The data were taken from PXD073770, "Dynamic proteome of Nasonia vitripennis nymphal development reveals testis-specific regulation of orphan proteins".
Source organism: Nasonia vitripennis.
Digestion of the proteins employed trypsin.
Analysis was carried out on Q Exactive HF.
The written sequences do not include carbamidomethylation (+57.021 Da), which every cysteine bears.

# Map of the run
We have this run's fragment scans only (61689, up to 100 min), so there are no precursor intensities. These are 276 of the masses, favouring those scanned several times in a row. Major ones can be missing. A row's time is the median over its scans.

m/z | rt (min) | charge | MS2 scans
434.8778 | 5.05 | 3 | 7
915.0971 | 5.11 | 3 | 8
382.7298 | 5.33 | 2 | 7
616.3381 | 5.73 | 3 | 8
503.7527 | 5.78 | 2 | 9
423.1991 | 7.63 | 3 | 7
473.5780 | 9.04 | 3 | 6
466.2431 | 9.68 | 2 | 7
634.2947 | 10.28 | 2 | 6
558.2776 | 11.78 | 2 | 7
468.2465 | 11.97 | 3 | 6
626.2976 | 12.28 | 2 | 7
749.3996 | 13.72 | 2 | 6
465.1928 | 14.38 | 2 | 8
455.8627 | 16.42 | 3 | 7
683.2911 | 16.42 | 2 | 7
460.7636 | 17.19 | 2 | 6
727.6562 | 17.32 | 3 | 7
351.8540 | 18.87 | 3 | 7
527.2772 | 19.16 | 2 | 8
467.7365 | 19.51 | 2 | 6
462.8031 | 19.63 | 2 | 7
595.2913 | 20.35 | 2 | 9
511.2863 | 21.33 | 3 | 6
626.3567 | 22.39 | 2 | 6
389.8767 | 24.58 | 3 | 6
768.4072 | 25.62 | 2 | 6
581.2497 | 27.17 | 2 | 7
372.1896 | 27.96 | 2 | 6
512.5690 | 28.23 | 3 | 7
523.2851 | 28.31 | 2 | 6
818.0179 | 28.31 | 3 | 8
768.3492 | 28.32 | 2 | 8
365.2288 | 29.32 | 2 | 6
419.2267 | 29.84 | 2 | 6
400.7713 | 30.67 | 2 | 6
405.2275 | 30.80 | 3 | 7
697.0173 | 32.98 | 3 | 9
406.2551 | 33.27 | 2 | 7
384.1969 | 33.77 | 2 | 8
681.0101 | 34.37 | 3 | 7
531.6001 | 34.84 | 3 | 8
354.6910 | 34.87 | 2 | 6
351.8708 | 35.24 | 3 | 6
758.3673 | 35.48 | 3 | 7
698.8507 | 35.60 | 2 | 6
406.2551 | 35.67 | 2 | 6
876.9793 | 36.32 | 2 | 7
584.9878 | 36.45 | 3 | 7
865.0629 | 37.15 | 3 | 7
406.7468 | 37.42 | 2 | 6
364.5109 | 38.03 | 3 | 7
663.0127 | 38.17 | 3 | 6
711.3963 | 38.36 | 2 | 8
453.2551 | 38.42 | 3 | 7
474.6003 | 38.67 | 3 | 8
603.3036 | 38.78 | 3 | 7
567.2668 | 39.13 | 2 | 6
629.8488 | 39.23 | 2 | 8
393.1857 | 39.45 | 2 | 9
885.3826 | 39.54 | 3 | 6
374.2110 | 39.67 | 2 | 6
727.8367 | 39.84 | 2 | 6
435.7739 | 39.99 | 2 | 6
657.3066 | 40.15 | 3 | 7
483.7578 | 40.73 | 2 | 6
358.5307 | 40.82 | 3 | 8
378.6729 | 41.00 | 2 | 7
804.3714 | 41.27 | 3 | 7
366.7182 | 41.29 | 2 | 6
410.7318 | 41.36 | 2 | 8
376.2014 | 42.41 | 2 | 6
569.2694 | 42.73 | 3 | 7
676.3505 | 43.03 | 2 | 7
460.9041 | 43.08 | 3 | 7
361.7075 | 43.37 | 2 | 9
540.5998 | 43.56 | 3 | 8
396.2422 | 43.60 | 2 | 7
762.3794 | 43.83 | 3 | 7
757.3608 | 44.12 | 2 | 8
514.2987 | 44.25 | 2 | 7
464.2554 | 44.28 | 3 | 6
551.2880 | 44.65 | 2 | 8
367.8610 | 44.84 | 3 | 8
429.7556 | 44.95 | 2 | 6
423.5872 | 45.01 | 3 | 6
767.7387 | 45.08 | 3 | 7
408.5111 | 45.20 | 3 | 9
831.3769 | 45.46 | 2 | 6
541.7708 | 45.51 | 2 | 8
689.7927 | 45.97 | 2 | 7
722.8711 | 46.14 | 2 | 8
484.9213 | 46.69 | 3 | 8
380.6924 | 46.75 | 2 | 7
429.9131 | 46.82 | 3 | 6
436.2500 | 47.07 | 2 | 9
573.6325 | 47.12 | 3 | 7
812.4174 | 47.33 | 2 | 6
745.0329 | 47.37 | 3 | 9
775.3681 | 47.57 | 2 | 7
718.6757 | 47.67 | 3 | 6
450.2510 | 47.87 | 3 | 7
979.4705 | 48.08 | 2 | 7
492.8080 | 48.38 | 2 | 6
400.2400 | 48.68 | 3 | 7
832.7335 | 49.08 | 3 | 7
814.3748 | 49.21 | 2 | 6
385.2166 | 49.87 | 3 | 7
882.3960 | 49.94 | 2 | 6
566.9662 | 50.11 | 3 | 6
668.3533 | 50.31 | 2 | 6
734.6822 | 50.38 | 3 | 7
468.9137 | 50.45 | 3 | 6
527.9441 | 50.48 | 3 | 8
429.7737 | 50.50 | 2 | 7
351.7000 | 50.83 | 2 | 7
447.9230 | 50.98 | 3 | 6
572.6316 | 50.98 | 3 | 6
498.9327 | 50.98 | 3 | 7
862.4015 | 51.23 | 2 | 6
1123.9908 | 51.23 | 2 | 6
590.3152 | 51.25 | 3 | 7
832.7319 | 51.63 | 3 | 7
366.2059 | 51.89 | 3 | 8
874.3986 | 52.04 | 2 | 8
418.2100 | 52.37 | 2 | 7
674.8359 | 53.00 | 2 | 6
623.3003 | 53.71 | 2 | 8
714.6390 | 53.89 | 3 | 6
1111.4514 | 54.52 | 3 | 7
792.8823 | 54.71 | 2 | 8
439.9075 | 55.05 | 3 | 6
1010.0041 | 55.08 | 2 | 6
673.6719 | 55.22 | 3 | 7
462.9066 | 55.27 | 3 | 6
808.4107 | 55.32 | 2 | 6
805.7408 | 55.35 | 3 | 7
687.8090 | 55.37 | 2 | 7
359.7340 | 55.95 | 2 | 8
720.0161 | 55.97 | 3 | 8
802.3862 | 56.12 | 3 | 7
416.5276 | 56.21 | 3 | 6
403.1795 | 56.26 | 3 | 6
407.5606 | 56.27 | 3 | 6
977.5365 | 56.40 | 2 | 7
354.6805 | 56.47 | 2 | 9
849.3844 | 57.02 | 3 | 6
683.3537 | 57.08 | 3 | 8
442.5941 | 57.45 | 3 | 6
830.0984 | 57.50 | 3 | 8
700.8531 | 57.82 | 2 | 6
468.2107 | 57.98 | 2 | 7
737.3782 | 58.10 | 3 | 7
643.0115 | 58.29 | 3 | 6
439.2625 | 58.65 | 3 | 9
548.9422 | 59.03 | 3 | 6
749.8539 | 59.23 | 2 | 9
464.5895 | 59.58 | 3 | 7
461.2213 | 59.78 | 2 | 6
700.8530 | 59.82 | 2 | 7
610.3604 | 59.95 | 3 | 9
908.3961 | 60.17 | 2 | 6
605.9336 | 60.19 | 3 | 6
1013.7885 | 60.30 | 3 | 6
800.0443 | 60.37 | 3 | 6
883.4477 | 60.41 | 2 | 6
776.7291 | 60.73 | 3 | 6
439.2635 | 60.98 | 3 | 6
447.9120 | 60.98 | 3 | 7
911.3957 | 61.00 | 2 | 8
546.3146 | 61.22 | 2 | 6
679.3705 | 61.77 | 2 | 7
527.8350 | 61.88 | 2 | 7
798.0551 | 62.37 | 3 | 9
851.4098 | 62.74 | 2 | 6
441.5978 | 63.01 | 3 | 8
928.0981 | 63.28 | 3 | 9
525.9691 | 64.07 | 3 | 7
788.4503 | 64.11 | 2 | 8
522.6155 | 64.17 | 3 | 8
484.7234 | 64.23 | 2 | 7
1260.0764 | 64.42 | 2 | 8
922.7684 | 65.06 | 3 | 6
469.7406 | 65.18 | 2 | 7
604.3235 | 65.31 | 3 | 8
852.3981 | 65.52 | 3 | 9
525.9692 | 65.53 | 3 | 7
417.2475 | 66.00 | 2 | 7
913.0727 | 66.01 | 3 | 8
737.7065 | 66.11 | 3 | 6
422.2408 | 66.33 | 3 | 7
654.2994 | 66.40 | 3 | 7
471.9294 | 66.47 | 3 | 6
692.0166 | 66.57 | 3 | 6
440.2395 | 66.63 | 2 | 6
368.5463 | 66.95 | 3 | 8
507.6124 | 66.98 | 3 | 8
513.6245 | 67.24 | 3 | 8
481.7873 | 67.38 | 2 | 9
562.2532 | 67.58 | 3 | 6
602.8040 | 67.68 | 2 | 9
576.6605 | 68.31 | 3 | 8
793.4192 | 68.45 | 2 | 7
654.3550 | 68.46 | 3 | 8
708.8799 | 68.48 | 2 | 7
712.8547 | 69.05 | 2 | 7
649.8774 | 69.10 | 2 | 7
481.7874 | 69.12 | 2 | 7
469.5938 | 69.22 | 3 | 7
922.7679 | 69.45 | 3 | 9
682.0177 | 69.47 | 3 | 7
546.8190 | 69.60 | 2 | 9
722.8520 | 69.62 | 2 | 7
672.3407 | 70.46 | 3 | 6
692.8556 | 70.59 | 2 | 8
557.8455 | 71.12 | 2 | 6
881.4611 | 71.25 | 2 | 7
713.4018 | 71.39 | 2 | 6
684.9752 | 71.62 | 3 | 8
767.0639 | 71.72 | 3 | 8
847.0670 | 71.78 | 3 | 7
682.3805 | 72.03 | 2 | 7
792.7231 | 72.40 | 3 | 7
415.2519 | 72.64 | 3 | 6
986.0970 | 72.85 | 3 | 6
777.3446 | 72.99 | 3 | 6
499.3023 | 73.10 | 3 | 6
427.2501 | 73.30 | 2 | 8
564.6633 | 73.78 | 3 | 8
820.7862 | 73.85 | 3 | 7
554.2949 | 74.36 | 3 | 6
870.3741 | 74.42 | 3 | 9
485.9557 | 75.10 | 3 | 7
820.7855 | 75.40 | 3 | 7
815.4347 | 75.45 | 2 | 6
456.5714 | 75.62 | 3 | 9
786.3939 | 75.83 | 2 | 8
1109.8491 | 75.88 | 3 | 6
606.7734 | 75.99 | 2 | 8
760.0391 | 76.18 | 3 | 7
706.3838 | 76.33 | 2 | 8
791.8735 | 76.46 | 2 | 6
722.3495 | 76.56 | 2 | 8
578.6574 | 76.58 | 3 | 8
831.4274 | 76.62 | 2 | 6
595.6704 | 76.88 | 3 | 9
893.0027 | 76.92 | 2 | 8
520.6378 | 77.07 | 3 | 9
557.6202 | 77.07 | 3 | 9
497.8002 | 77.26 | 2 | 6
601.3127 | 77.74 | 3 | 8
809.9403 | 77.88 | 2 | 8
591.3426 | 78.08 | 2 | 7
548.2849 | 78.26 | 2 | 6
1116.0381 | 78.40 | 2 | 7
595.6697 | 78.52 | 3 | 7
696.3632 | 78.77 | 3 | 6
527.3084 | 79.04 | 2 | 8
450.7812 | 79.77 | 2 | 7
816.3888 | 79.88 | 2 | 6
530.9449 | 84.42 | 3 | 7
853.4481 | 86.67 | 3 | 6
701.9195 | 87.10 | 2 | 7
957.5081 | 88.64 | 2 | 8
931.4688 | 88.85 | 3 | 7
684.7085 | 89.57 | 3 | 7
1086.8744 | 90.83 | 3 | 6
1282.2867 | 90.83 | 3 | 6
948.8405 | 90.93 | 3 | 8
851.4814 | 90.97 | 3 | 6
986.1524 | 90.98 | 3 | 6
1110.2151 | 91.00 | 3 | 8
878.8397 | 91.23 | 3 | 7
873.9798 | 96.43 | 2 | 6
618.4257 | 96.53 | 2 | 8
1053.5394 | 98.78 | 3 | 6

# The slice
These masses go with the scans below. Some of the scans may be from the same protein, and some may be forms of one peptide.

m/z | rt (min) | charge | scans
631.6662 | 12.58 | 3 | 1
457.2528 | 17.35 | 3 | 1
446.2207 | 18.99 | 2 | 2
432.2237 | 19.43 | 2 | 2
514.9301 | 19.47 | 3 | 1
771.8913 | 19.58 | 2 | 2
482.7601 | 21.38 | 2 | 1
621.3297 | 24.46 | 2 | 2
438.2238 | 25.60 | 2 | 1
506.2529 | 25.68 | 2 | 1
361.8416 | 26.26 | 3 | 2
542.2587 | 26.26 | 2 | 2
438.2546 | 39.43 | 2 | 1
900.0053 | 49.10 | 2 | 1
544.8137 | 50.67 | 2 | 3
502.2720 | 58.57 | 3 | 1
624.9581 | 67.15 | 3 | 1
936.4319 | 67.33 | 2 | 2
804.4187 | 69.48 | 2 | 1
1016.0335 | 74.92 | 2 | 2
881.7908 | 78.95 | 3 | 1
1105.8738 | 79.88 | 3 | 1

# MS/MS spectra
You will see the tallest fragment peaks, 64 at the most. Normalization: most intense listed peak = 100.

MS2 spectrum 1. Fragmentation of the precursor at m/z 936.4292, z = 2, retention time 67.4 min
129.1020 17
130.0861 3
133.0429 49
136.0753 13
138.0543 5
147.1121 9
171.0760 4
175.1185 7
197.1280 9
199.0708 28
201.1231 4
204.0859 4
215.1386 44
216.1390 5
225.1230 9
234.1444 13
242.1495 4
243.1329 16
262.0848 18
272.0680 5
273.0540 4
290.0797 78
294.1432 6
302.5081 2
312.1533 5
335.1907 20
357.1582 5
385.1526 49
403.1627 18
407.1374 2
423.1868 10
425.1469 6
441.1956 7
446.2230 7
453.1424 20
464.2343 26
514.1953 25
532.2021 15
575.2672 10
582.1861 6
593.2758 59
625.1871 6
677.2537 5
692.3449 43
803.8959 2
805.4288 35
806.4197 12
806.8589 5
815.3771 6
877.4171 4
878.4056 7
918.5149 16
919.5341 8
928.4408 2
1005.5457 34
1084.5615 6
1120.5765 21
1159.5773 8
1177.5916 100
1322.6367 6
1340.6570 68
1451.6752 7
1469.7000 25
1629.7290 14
Sequences that fit:
#1 EICEYGDSLLVEETSK	high, 99%
Ions assigned: y1-H2O at 129.10; y1-NH3 at 130.09; immonium C(cam) at 133.04; immonium Y at 136.08; y1 at 147.11; int(SL) at 201.12; a2 at 215.14; b2-H2O at 225.12; y2 at 234.14; b2 at 243.13; int(CE-CO) at 262.08; int(CE-H2O) at 272.07; int(CE) at 290.08; y3 at 335.19; b3-H2O at 385.15; b3 at 403.16; y4-H2O at 446.22; int(CEY) at 453.14; y4 at 464.23; b4-H2O at 514.20; b4 at 532.20; y5-H2O at 575.27; y5 at 593.28; b5-H2O at 677.25; y6 at 692.34; y7 at 805.43; y14-NH3^2+ at 806.86; y8 at 918.51; y9 at 1005.55; y10 at 1120.58; y11-H2O at 1159.58; y11 at 1177.59; y12-H2O at 1322.64; y12 at 1340.66; y13-H2O at 1451.68; y13 at 1469.70; y14 at 1629.73

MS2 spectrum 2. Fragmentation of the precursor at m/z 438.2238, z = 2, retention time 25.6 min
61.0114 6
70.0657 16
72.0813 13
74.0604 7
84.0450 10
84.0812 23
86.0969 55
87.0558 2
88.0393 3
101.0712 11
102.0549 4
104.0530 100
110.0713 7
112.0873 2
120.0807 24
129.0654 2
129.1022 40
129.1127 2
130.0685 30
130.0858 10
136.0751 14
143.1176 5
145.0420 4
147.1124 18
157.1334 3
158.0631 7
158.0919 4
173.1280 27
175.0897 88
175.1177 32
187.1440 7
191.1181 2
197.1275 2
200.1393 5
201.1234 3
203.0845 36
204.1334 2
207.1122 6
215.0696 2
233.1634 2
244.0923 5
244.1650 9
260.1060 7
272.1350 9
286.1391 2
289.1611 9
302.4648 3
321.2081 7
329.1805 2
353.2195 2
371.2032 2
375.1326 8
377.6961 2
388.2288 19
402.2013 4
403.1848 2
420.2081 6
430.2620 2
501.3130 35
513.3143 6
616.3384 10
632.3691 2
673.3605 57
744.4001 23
Sequences that fit:
#1 MAGDIVNR	high, 99%
Ions assigned: immonium V at 72.08; immonium L/I at 86.10; immonium N at 87.06; immonium D at 88.04; int(AG-CO) at 101.07; immonium M at 104.05; immonium R-NH3 at 112.09; int(AG) at 129.07; immonium R at 129.11; y1-NH3 at 158.09; a2 at 175.09; y1 at 175.12; b2 at 203.08; int(AGD) at 244.09; b3 at 260.11; y2-NH3 at 272.14; int(GDI) at 286.14; y2 at 289.16; y3-NH3 at 371.20; b4 at 375.13; y3 at 388.23; y4 at 501.31; y5 at 616.34; y6 at 673.36; y7 at 744.40

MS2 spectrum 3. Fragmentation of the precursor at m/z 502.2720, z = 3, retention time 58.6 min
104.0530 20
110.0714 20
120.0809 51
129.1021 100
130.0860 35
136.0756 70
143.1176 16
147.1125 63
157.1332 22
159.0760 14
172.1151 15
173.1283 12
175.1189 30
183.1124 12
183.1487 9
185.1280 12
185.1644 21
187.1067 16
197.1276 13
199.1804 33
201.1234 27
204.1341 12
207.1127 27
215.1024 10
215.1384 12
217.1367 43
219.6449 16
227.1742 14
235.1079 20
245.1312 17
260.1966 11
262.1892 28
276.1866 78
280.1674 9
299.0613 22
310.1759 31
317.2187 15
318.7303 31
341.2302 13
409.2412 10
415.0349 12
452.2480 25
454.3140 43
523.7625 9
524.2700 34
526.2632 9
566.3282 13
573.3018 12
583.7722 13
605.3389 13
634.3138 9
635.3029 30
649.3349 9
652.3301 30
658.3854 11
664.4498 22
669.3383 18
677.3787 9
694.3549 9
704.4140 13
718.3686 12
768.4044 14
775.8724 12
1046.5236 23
Sequences that fit:
#1 MLIVGEADNVWKK picked at isotope +2	low, 60%
Ions assigned: immonium M at 104.05; y1-H2O at 129.10; y1-NH3 at 130.09; y1 at 147.11; a2 at 217.14; b2 at 245.13; y9^2+ at 523.76; y10^2+ at 573.30; y12-H2O^2+ at 677.38; y9 at 1046.52

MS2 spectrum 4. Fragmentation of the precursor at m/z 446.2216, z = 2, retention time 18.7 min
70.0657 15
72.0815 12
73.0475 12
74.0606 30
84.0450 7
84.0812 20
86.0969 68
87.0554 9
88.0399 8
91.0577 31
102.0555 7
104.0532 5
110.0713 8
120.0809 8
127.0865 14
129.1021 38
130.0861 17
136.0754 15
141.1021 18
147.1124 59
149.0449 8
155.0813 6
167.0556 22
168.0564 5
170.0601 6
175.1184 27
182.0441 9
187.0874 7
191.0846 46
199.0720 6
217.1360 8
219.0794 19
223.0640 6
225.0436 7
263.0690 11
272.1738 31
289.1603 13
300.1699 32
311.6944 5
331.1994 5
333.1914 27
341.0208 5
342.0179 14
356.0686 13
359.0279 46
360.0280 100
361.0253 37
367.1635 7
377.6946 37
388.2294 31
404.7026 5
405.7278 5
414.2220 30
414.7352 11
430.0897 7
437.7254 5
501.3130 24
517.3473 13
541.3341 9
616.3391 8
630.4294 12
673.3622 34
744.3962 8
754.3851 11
Compared with scan 2, this peptide measures about 16.00 Da heavier. Recurring here: that scan's y1, y2, y3, y4, y5, y6 and y7. Shifted by that mass: that scan's b2 to 219.08.
Sequences that fit:
#1 M(ox)AGDIVNR	high, 99%
Ions assigned: immonium V at 72.08; immonium L/I at 86.10; immonium N at 87.06; immonium D at 88.04; immonium M at 104.05; b2-CH4SO at 155.08; y1 at 175.12; a2 at 191.08; b2 at 219.08; y2 at 289.16; y3 at 388.23; prec-CH4SO^2+ at 414.22; y4 at 501.31; y5 at 616.34; y6 at 673.36; y7 at 744.40

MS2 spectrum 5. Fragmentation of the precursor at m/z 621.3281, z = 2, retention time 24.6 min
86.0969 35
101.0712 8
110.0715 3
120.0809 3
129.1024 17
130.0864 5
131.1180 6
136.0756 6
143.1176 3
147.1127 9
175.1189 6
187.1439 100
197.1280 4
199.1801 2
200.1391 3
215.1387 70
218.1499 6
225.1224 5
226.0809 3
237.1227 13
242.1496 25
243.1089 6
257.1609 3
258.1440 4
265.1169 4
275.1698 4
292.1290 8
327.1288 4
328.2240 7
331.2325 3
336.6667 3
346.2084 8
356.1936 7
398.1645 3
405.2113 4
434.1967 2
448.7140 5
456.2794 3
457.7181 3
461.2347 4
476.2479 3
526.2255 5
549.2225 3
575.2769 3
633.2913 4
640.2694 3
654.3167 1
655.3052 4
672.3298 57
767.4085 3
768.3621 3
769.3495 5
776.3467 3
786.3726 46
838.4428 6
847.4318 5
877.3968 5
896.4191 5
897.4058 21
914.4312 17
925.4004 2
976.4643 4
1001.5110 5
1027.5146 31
Sequences that fit:
#1 TIIQNPNDAQK	high, 99%
Ions assigned: immonium L/I at 86.10; immonium Q at 101.07; y1-H2O at 129.10; y1-NH3 at 130.09; y1 at 147.11; a2 at 187.14; b2-H2O at 197.13; b2 at 215.14; int(IQ) at 242.15; int(QN) at 243.11; y2-H2O at 257.16; y2-NH3 at 258.14; y2 at 275.17; int(PND) at 327.13; b3 at 328.22; y6^2+ at 336.67; y3 at 346.21; int(IQN) at 356.19; int(PNDA) at 398.16; y8-H2O^2+ at 448.71; b4 at 456.28; y8^2+ at 457.72; y4 at 461.23; int(PNDAQ) at 526.23; y5 at 575.28; y6-H2O at 654.32; y6-NH3 at 655.31; y6 at 672.33; y7-H2O at 768.36; y7-NH3 at 769.35; y7 at 786.37; y8-H2O at 896.42; y8-NH3 at 897.41; y8 at 914.43; y9 at 1027.51

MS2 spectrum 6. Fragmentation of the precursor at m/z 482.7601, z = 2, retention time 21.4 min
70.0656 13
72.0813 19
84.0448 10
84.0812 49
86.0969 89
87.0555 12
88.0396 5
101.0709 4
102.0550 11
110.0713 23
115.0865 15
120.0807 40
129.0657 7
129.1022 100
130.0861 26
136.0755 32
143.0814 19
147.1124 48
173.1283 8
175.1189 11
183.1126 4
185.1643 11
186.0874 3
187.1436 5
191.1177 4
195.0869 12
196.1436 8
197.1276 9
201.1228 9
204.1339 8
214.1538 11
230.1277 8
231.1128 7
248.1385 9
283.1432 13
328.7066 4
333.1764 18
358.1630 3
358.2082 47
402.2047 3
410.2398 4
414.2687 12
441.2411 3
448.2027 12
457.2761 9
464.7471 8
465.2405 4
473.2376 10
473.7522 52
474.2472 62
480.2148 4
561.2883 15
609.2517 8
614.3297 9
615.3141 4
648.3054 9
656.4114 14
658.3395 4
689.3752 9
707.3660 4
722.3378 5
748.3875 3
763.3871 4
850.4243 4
Sequences that fit:
#1 QFKIDGEK	high, 99%
Ions assigned: immonium E-H2O at 84.04; immonium K-NH3 at 84.08; immonium L/I at 86.10; immonium D at 88.04; a1 at 101.07; immonium E at 102.06; immonium F at 120.08; y1-H2O at 129.10; y1-NH3 at 130.09; y1 at 147.11; a2 at 248.14; y3 at 333.18; y4 at 448.20; prec-H2O^2+ at 473.75; prec-NH3^2+ at 474.25; y5 at 561.29; b5-H2O at 614.33; b5-NH3 at 615.31

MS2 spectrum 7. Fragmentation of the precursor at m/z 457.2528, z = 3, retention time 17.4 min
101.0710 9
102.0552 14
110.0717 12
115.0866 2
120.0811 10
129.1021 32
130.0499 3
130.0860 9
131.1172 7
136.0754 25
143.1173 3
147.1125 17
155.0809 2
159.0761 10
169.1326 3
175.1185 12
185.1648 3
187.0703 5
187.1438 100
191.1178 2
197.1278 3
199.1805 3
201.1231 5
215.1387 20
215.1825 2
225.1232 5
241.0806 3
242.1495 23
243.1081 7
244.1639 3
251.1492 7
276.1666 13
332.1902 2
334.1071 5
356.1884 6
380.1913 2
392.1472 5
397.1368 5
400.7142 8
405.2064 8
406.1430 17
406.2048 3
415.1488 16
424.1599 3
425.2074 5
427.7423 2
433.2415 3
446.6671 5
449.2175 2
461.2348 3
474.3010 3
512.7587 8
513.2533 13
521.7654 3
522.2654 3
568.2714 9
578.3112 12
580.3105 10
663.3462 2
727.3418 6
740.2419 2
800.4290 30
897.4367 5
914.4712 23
Compared with scan 5, the neutral mass is about 128.09 Da heavier. Recurring here: that scan's b2 and y1. Moved by the same mass, divided by the ion's charge: scan 5's y3 to 474.30 (y4 here), y6 to 800.43 (y7 here), y6^2+ to 400.71 (y7^2+ here), y7 to 914.47 (y8 here), y8^2+ to 521.77 (y9^2+ here).
Sequences that fit:
#1 TIIQNPNDAQKK	high, 99%
Ions assigned: immonium Q at 101.07; y1-H2O at 129.10; y1-NH3 at 130.09; y1 at 147.11; int(DA-CO) at 159.08; int(DA) at 187.07; a2 at 187.14; b2-H2O at 197.13; b2 at 215.14; int(IQ) at 242.15; int(QN) at 243.11; y7^2+ at 400.71; y8-NH3^2+ at 449.22; y4 at 474.30; y9-H2O^2+ at 512.76; y9-NH3^2+ at 513.25; y9^2+ at 521.77; y9^2+ 13C at 522.27; y10^2+ at 578.31; y7 at 800.43; y8-NH3 at 897.44; y8 at 914.47

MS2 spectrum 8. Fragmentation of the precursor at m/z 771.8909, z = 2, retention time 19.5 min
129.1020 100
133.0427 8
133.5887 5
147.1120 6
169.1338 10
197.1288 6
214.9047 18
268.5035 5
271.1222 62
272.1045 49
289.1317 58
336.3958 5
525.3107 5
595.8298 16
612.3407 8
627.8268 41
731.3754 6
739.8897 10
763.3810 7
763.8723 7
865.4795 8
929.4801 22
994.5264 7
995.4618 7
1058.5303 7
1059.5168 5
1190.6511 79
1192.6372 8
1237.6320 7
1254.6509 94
Sequences that fit:
#1 CKPVEGM(ox)LSHQLK	high, 99%
Ions assigned: y1-H2O at 129.10; a1 at 133.04; y1 at 147.11; int(PV-CO) at 169.13; int(PV) at 197.13; b2-H2O at 271.12; b2-NH3 at 272.10; b2 at 289.13; y4 at 525.31; y11-CH4SO^2+ at 595.83; y5 at 612.34; y11^2+ at 627.83; prec-CH4SO^2+ at 739.89; prec-NH3^2+ at 763.38; y8-CH4SO at 865.48; y8 at 929.48; y9-CH4SO at 994.53; y9 at 1058.53; y11-CH4SO at 1190.65; y11-NH3 at 1237.63; y11 at 1254.65

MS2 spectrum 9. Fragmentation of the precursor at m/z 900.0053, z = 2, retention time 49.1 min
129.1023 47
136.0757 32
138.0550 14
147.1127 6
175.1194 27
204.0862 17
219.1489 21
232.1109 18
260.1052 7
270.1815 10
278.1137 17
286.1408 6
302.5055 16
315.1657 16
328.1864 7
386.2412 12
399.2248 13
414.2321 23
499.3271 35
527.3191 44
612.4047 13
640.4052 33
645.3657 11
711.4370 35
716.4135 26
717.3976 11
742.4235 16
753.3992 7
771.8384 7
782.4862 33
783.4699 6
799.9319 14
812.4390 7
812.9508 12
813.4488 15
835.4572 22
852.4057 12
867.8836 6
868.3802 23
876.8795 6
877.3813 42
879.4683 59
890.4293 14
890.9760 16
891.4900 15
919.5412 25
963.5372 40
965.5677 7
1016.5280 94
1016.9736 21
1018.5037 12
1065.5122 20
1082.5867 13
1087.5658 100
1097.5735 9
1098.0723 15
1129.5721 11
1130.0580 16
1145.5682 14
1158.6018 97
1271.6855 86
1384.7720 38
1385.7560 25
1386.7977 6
Sequences that fit:
#1 KADVILAAHYASQAALR picked at isotope +1	high, 99%
Ions assigned: immonium Y at 136.08; y1 at 175.12; int(ADV) at 286.14; b3 at 315.17; int(DVI) at 328.19; a4 at 386.24; int(ADVI) at 399.22; b4 at 414.23; a5 at 499.33; b5 at 527.32; a6 at 612.40; b6 at 640.41; y6 at 645.37; b7 at 711.44; y7 at 716.41; y14^2+ at 742.42; b8 at 782.49; y15^2+ at 799.93; b16^2+ at 812.44; y16^2+ at 835.46; y8 at 879.47; prec-NH3^2+ at 890.98; b9 at 919.54; y9 at 1016.53; b10 at 1082.59; y10 at 1087.57; y11 at 1158.60; y12 at 1271.69; y13 at 1384.77

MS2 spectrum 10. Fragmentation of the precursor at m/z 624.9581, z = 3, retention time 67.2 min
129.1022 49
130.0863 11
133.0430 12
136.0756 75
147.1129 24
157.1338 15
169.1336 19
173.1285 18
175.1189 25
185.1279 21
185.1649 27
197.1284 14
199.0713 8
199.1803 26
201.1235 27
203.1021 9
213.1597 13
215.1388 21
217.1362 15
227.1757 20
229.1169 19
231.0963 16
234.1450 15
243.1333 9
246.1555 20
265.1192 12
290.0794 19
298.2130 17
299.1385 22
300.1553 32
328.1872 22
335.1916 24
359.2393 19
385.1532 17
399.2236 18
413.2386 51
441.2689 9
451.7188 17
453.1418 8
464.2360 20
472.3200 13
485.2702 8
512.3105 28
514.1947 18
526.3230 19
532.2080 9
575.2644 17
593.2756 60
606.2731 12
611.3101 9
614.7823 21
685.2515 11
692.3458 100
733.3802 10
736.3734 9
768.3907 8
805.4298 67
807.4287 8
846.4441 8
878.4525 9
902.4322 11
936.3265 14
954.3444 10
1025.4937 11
Sequences that fit:
#1 EICEYGDSLLVEETSK picked at isotope +1	high, 99%
Ions assigned: y1-H2O at 129.10; y1-NH3 at 130.09; immonium C(cam) at 133.04; immonium Y at 136.08; y1 at 147.11; a2 at 215.14; y2 at 234.15; b2 at 243.13; y3 at 335.19; b3-H2O at 385.15; int(CEY) at 453.14; y4 at 464.24; b4-H2O at 514.19; b4 at 532.21; y5-H2O at 575.26; y5 at 593.28; y6 at 692.35; y7 at 805.43; b8 at 954.34

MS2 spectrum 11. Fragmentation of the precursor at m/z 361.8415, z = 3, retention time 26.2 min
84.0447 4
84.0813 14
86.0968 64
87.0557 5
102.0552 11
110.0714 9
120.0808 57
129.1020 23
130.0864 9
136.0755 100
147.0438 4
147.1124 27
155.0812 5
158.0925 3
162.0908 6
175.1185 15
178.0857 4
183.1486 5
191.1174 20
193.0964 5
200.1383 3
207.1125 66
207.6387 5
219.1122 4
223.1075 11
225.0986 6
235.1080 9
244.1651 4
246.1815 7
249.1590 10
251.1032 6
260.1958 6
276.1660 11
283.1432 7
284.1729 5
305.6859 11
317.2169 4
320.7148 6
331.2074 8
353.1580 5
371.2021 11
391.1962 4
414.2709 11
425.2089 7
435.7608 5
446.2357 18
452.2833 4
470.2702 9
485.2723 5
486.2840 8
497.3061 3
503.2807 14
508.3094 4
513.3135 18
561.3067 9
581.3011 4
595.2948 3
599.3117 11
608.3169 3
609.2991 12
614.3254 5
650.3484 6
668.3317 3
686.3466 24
Sequences that fit:
#1 SFYSEVSHK	high, 99%
Ions assigned: immonium E-H2O at 84.04; immonium K-NH3 at 84.08; immonium E at 102.06; immonium H at 110.07; immonium F at 120.08; y1-H2O at 129.10; y1-NH3 at 130.09; immonium Y at 136.08; y1 at 147.11; a2 at 207.11; int(YS-CO) at 223.11; int(SH) at 225.10; b2 at 235.11; int(YS) at 251.10; y2 at 284.17; y3 at 371.20; y7^2+ at 425.21; y4 at 470.27; y5-H2O at 581.30; y5 at 599.31; y6-H2O at 668.33; y6 at 686.35

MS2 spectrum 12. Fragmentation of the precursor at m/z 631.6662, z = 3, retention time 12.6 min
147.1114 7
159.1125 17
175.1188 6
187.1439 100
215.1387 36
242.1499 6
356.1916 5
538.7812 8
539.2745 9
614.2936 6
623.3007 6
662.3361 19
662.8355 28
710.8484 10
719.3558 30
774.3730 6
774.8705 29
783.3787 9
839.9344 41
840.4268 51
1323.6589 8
Compared with scan 7, the neutral mass is about 523.24 Da heavier. The peaks in common include that scan's b2 and y1. Shifted by that mass, divided by the ion's charge: scan 7's y7 to 1323.66 (y11 here), y7^2+ to 662.34 (y11^2+ here), y9^2+ to 783.38 (y13^2+ here), y10^2+ to 839.93 (y14^2+ here).
Sequences that fit:
#1 TIIQNPNDAQKKEHEK	fairly high, 90%
Ions assigned: y1 at 147.11; a2 at 187.14; b2 at 215.14; int(IQ) at 242.15; int(IQN) at 356.19; y11^2+ at 662.34; y11^2+ 13C at 662.84; y12-NH3^2+ at 710.85; y12^2+ at 719.36; y13-H2O^2+ at 774.37; y13-NH3^2+ at 774.87; y13^2+ at 783.38; y14^2+ at 839.93; y11 at 1323.66

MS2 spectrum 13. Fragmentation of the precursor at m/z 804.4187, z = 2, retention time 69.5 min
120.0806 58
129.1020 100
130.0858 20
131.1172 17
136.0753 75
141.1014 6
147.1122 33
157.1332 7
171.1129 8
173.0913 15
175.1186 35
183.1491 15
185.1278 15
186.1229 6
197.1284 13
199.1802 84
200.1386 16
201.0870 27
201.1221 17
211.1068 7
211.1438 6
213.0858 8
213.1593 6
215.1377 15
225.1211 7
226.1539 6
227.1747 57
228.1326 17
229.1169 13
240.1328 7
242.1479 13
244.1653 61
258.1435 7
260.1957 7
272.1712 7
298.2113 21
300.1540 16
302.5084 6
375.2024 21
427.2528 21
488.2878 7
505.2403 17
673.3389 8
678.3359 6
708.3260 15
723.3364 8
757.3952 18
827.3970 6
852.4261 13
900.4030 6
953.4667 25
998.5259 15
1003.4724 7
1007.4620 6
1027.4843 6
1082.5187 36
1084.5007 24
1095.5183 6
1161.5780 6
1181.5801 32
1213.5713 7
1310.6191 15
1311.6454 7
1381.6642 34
Sequences that fit:
#1 LIAEVETSNYLMPK	high, 99%
Ions assigned: y1-H2O at 129.10; y1-NH3 at 130.09; immonium Y at 136.08; y1 at 147.11; int(IA-CO) at 157.13; int(AE-CO) at 173.09; int(IA) at 185.13; a2 at 199.18; int(AE) at 201.09; int(EV-CO) at 201.12; int(EV-H2O) at 211.11; y2-H2O at 226.15; b2 at 227.17; int(EV) at 229.12; y2 at 244.17; b3 at 298.21; int(AEV) at 300.15; y3 at 375.20; b4 at 427.25; y4 at 488.29; y7 at 852.43; y8 at 953.47; y9 at 1082.52; y10 at 1181.58; y11 at 1310.62; y12 at 1381.66

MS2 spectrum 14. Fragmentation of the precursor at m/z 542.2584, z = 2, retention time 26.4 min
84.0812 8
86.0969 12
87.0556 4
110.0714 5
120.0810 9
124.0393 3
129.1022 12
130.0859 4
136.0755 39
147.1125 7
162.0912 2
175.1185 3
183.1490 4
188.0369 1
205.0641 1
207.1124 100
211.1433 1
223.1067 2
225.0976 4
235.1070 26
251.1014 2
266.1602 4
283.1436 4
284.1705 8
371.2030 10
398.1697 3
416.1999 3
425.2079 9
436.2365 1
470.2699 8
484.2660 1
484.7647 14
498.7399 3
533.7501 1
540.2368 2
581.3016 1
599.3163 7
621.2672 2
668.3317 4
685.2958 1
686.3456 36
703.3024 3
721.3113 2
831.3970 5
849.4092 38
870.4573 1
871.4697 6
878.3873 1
Same neutral mass as scan 11, in a different charge state and at about the same time. Recurring here: that scan's b2, y1, y2, y3, y4, y5, y6 and y7^2+.
Sequences that fit:
#1 SFYSEVSHK	high, 99%
Ions assigned: immonium K-NH3 at 84.08; immonium H at 110.07; immonium F at 120.08; y1-H2O at 129.10; y1-NH3 at 130.09; immonium Y at 136.08; y1 at 147.11; a2 at 207.11; int(YS-CO) at 223.11; int(SH) at 225.10; b2 at 235.11; int(YS) at 251.10; y2-H2O at 266.16; y2 at 284.17; y3 at 371.20; b3 at 398.17; y7-H2O^2+ at 416.20; y7^2+ at 425.21; y4 at 470.27; y8^2+ at 498.74; prec-NH3^2+ at 533.75; y5-H2O at 581.30; y5 at 599.32; y6-H2O at 668.33; y6 at 686.35; y7-H2O at 831.40; y7 at 849.41

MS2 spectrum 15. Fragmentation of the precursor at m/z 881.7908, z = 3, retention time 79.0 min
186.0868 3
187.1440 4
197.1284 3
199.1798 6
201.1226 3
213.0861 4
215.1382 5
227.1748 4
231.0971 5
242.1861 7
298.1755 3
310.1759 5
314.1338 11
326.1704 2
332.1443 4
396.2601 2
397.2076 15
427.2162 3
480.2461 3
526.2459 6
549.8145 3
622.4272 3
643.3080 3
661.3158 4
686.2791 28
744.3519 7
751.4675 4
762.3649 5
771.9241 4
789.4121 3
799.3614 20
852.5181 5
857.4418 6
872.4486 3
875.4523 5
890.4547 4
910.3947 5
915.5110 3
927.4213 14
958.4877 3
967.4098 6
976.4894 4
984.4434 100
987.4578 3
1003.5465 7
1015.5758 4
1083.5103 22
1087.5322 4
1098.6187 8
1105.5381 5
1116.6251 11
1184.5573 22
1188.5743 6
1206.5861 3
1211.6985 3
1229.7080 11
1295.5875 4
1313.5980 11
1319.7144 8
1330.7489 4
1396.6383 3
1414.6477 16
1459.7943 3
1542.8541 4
Sequences that fit:
#1 LLKPGIETYTITETVGQICESYK	high, 99%
Ions assigned: int(GQ) at 186.09; int(TI-CO) at 187.14; int(TI-H2O) at 197.13; a2 at 199.18; int(TV) at 201.12; int(ET-H2O) at 213.09; int(TI) at 215.14; b2 at 227.17; int(ET) at 231.10; int(LK) at 242.19; y2 at 310.18; int(TET-H2O) at 314.13; int(TET) at 332.14; int(LKPG) at 396.26; y3 at 397.21; y4 at 526.25; b10-H2O^2+ at 549.81; b6 at 622.43; int(PGIETY) at 661.32; y5 at 686.28; b7 at 751.47; b14-H2O^2+ at 771.92; y6 at 799.36; b8 at 852.52; y7-NH3 at 910.39; y7 at 927.42; y8-NH3 at 967.41; y8 at 984.44; b9 at 1015.58; y9 at 1083.51; b10-H2O at 1098.62; b10 at 1116.63; y10 at 1184.56; b11-H2O at 1211.70; b11 at 1229.71; y11-H2O at 1295.59; y11 at 1313.60; b12 at 1330.75; y12-H2O at 1396.64; y12 at 1414.65; b13 at 1459.79

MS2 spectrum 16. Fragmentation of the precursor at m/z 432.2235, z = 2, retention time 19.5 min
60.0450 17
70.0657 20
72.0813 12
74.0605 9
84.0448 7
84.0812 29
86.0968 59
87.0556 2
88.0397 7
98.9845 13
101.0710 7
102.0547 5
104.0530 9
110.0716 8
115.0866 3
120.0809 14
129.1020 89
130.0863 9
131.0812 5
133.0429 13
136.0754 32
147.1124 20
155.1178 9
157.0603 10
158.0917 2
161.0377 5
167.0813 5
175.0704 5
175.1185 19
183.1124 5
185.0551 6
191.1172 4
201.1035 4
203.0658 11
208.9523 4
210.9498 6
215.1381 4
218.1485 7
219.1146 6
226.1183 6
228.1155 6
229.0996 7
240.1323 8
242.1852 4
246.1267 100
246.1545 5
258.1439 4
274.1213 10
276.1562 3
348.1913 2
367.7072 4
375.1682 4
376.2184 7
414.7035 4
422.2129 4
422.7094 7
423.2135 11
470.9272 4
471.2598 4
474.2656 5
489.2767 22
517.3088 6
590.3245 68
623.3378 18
Sequences that fit:
#1 CITGASVR	medium, 80%
Ions assigned: immonium S at 60.05; immonium V at 72.08; immonium T at 74.06; immonium L/I at 86.10; a1 at 133.04; y1-NH3 at 158.09; y1 at 175.12; int(ASV-H2O) at 240.13; a2 at 246.13; int(ASV) at 258.14; b2 at 274.12; b3 at 375.17; prec-H2O^2+ at 423.21; y5 at 489.28; y6 at 590.32

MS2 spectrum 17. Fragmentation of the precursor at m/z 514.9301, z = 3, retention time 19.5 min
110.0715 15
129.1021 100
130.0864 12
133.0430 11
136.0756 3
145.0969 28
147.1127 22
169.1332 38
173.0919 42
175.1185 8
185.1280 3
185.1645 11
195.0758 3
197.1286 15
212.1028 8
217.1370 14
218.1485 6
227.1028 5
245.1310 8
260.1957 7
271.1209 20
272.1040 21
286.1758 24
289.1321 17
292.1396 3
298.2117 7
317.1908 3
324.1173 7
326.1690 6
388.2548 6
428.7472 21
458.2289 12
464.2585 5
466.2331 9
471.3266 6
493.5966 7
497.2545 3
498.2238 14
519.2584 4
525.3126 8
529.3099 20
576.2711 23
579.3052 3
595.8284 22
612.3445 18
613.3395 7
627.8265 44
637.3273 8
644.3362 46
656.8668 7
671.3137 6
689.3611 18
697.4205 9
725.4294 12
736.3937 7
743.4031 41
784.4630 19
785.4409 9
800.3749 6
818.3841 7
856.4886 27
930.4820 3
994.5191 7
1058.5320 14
The same neutral mass as scan 8, at another charge and at about the same time. The peaks in common include scan 8's b2, y1, y4, y5, y9 and y11^2+.
Sequences that fit:
#1 CKPVEGM(ox)LSHQLK	high, 99%
Ions assigned: immonium H at 110.07; y1-H2O at 129.10; y1-NH3 at 130.09; a1 at 133.04; y1 at 147.11; y2 at 260.20; b2-H2O at 271.12; b2-NH3 at 272.10; b2 at 289.13; int(PVE) at 326.17; y3 at 388.25; prec-CH4SO^3+ at 493.60; y4 at 525.31; y10^2+ at 579.31; y11-CH4SO^2+ at 595.83; y5 at 612.34; y11^2+ at 627.83; b6 at 671.31; y6 at 725.43; y9 at 1058.53
Probably co-isolated: TALVDERPK, charge 2, m/z 514.79; its peaks: b2 at 173.09; b3 at 286.18; y4 at 529.31; y5 at 644.34; y6 at 743.40; y7 at 856.49

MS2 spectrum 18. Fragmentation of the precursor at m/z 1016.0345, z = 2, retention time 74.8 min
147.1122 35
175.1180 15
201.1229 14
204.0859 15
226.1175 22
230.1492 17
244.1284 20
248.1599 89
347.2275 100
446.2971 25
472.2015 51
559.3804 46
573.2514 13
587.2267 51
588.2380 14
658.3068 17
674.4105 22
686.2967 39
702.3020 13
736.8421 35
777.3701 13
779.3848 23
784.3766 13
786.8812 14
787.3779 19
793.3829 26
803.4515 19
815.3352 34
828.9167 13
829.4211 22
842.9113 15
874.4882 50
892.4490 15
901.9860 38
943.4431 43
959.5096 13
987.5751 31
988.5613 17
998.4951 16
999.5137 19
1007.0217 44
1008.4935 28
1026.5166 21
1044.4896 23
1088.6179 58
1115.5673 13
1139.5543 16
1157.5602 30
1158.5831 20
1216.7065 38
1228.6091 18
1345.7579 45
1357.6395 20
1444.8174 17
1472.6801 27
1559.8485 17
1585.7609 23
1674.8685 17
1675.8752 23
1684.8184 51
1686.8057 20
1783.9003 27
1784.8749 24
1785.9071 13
Sequences that fit:
#1 (ac)-ADKDDVEKTIAEDLVVTK	fairly high, 90%
Ions assigned: y1 at 147.11; int(VT) at 201.12; y2-H2O at 230.15; int(DK) at 244.13; y2 at 248.16; y3 at 347.23; y4 at 446.30; b4 at 472.20; y5 at 559.38; b5 at 587.23; a6 at 658.31; y6 at 674.41; b6 at 686.30; b13^2+ at 736.84; b14-H2O^2+ at 784.38; b14^2+ at 793.38; y7 at 803.45; b7 at 815.34; y15-NH3^2+ at 829.42; b15^2+ at 842.91; y8 at 874.49; b16^2+ at 892.45; y16^2+ at 901.99; b8 at 943.44; y17^2+ at 959.51; y9 at 987.58; prec-H2O^2+ at 1007.02; b9 at 1044.49; y10 at 1088.62; b10-H2O at 1139.55; b10 at 1157.56; y11 at 1216.71; b11 at 1228.61; y12 at 1345.76; b12 at 1357.64; y13 at 1444.82; b13 at 1472.68; y14 at 1559.85; b14 at 1585.76; y15 at 1674.87; y15 13C at 1675.88; b15 at 1684.82; b16 at 1783.90

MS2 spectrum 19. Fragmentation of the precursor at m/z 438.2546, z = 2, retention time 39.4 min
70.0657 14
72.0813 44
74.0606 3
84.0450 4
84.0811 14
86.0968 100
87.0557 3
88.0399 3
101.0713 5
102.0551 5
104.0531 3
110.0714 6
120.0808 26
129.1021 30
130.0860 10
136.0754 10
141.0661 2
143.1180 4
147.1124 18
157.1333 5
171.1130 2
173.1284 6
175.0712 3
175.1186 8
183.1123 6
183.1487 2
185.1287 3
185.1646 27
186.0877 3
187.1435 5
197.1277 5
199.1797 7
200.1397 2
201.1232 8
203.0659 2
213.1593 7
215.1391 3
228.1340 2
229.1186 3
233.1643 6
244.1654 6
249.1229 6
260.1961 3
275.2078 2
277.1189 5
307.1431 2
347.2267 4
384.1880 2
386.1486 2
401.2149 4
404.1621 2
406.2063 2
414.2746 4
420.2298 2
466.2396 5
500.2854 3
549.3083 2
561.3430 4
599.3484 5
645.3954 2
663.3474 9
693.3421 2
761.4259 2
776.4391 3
Sequences that fit:
#1 VLNAMSIK	fairly high, 95%
Ions assigned: immonium V at 72.08; immonium K-NH3 at 84.08; immonium L/I at 86.10; immonium N at 87.06; immonium M at 104.05; y1-H2O at 129.10; y1-NH3 at 130.09; y1 at 147.11; int(SI-CO) at 173.13; int(SI-H2O) at 183.11; a2 at 185.16; int(NA) at 186.09; int(LN-CO) at 200.14; int(SI) at 201.12; b2 at 213.16; int(LN) at 228.13; y2 at 260.20; y3 at 347.23; int(NAMS) at 404.16; y5 at 549.31; y6 at 663.35

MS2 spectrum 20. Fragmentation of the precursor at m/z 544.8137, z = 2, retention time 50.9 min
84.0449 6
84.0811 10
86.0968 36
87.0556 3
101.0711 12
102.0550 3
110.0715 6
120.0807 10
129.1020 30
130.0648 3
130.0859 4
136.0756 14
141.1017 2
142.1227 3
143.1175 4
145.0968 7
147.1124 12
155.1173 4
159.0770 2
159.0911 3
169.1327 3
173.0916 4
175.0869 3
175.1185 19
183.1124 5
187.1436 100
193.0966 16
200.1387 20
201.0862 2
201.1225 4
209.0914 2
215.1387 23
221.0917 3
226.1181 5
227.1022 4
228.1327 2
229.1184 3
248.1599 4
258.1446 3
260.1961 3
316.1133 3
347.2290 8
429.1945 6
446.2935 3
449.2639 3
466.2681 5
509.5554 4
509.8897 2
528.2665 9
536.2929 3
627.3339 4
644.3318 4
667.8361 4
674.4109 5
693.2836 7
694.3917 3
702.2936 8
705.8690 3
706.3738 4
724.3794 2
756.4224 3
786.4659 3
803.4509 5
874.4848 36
Compared with scan 18, the neutral mass is about 942.44 Da lighter. Shared peaks include that scan's y1, y2, y3, y4, y6, y7 and y8.
Sequences that fit:
#1 TIAEDLVVTK	high, 99%
Ions assigned: immonium E-H2O at 84.04; immonium K-NH3 at 84.08; immonium L/I at 86.10; immonium E at 102.06; y1-H2O at 129.10; y1-NH3 at 130.09; y1 at 147.11; int(AE-CO) at 173.09; int(VT-H2O) at 183.11; a2 at 187.14; int(AE) at 201.09; int(VT) at 201.12; b2 at 215.14; int(DL) at 229.12; y2 at 248.16; int(AED) at 316.11; y3 at 347.23; int(IAED) at 429.19; y4 at 446.29; prec-NH3^2+ at 536.29; y6 at 674.41; b7-H2O at 724.38; y7 at 803.45; y8 at 874.48

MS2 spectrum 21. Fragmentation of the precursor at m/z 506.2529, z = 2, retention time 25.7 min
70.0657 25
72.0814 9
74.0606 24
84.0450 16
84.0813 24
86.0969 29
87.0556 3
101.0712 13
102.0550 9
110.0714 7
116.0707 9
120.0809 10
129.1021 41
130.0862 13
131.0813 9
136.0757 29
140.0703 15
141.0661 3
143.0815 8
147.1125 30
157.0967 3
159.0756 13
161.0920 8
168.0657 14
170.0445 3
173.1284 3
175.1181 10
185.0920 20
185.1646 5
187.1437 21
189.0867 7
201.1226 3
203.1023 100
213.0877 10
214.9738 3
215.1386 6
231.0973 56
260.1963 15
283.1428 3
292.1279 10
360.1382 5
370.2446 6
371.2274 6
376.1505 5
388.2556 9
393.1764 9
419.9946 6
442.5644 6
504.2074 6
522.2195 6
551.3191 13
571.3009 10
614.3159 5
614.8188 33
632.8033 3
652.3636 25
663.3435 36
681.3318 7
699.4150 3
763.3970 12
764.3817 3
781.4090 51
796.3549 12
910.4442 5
Sequences that fit:
#1 TEETYQLK	high, 99%
Ions assigned: a1 at 74.06; immonium E-H2O at 84.05; immonium K-NH3 at 84.08; immonium L/I at 86.10; immonium Q at 101.07; immonium E at 102.06; y1-H2O at 129.10; y1-NH3 at 130.09; immonium Y at 136.08; y1 at 147.11; a2 at 203.10; b2-H2O at 213.09; b2 at 231.10; y2 at 260.20; int(YQ) at 292.13; b3 at 360.14; y3-H2O at 370.24; y3-NH3 at 371.23; y3 at 388.26; int(TYQ) at 393.18; int(ETYQ) at 522.22; y4 at 551.32; y5 at 652.36; y6-H2O at 763.40; y6-NH3 at 764.38; y6 at 781.41; y7 at 910.44

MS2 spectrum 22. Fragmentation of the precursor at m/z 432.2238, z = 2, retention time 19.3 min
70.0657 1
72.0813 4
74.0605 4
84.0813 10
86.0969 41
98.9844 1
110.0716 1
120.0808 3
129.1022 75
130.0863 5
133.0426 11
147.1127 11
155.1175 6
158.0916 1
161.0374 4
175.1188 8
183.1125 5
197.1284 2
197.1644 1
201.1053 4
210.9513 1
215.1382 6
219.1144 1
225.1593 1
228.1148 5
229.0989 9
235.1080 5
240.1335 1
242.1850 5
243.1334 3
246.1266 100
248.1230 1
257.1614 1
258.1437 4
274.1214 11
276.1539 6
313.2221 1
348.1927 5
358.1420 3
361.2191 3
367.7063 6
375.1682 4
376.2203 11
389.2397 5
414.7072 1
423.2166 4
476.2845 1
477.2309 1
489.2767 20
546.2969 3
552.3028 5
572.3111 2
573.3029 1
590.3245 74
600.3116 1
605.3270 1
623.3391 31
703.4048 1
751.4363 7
Sequences that fit:
#1 CITGASVR	high, 99%
Ions assigned: immonium V at 72.08; immonium T at 74.06; immonium L/I at 86.10; a1 at 133.04; y1-NH3 at 158.09; y1 at 175.12; int(IT-H2O) at 197.13; int(IT) at 215.14; int(ASV-H2O) at 240.13; a2 at 246.13; y2-NH3 at 257.16; int(ASV) at 258.14; b2 at 274.12; y3 at 361.22; b3 at 375.17; prec-H2O^2+ at 423.22; y5 at 489.28; y6-H2O at 572.31; y6-NH3 at 573.30; y6 at 590.32; y7 at 703.40

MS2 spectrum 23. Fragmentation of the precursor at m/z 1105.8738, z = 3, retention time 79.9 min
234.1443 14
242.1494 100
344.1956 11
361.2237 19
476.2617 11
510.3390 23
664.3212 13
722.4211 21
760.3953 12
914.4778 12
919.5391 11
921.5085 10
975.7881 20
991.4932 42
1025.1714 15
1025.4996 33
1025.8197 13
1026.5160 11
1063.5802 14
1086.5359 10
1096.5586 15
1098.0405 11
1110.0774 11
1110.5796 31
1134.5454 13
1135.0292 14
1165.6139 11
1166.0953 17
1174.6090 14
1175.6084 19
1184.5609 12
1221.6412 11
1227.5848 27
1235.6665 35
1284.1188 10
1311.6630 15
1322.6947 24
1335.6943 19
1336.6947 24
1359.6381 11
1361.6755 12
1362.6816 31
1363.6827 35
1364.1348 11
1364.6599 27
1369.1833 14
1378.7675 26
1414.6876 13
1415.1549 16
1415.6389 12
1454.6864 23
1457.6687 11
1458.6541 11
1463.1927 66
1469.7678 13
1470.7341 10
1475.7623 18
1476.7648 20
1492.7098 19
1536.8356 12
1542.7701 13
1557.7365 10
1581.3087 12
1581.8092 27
Sequences that fit:
#1 GIAFPTCLSVNNCICHFSPISSEPDLHLK picked at isotope +2	fairly high, 90%
Ions assigned: b3 at 242.15; y4 at 510.34; y6 at 722.42; y19^2+ at 1134.55; y21^2+ at 1227.58; y11 at 1235.67; y22^2+ at 1284.12; y12 at 1322.69; y23^2+ at 1364.13; y24^2+ at 1414.69; y25-NH3^2+ at 1454.69; y25^2+ at 1463.19; y13 at 1469.77

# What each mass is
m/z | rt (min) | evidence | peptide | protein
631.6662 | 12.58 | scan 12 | TIIQNPNDAQKKEHEK | Peptidase M24 domain-containing protein (A0A7M7Q978)
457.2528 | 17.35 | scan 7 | TIIQNPNDAQKK | Peptidase M24 domain-containing protein (A0A7M7Q978)
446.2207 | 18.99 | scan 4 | M(ox)AGDIVNR | Peptidase M24 domain-containing protein (A0A7M7Q978)
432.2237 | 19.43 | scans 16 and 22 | CITGASVR | Peptidase M24 domain-containing protein (A0A7M7Q978)
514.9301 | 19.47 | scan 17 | CKPVEGM(ox)LSHQLK | Peptidase M24 domain-containing protein (A0A7M7Q978)
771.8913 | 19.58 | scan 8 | CKPVEGM(ox)LSHQLK | Peptidase M24 domain-containing protein (A0A7M7Q978)
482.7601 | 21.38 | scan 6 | QFKIDGEK | Peptidase M24 domain-containing protein (A0A7M7Q978)
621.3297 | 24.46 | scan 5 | TIIQNPNDAQK | Peptidase M24 domain-containing protein (A0A7M7Q978)
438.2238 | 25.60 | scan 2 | MAGDIVNR | Peptidase M24 domain-containing protein (A0A7M7Q978)
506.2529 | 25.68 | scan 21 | TEETYQLK | Peptidase M24 domain-containing protein (A0A7M7Q978)
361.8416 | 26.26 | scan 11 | SFYSEVSHK | Peptidase M24 domain-containing protein (A0A7M7Q978)
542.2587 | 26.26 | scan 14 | SFYSEVSHK | Peptidase M24 domain-containing protein (A0A7M7Q978)
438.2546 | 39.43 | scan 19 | VLNAMSIK | Uncharacterized protein (A0A7M7R287)
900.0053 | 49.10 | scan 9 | KADVILAAHYASQAALR picked at isotope +1 | Peptidase M24 domain-containing protein (A0A7M7Q978)
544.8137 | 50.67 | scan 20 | TIAEDLVVTK | Peptidase M24 domain-containing protein (A0A7M7Q978)
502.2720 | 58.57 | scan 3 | MLIVGEADNVWKK picked at isotope +2 (uncertain) | Uncharacterized protein (A0A7M7R287), if the peptide is right
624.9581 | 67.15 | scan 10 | EICEYGDSLLVEETSK picked at isotope +1 | Peptidase M24 domain-containing protein (A0A7M7Q978)
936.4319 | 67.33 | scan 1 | EICEYGDSLLVEETSK | Peptidase M24 domain-containing protein (A0A7M7Q978)
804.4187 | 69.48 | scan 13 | LIAEVETSNYLMPK | Uncharacterized protein (A0A7M7R287)
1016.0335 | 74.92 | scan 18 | (ac)-ADKDDVEKTIAEDLVVTK | Peptidase M24 domain-containing protein (A0A7M7Q978)
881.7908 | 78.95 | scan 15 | LLKPGIETYTITETVGQICESYK | Peptidase M24 domain-containing protein (A0A7M7Q978)
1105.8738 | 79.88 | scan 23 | GIAFPTCLSVNNCICHFSPISSEPDLHLK picked at isotope +2 | Peptidase M24 domain-containing protein (A0A7M7Q978)

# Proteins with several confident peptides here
- Scans 1, 2, 4, 5, 6, 7, 8, 9, 10, 11, 12, 14, 15, 17, 18, 20, 21, 22 and 23: 15 peptides of Peptidase M24 domain-containing protein (A0A7M7Q978). These scans cover residues 2-19, 22-29, 38-61, 72-100, 138-214, 249-256 and 262-270 of its 384 residues. Scan 16 may belong here too.
- Scans 13 and 19: 2 peptides of Uncharacterized protein (A0A7M7R287). These scans cover residues 130-143 and 879-886 of its 1172 residues. Scan 3 may belong here too.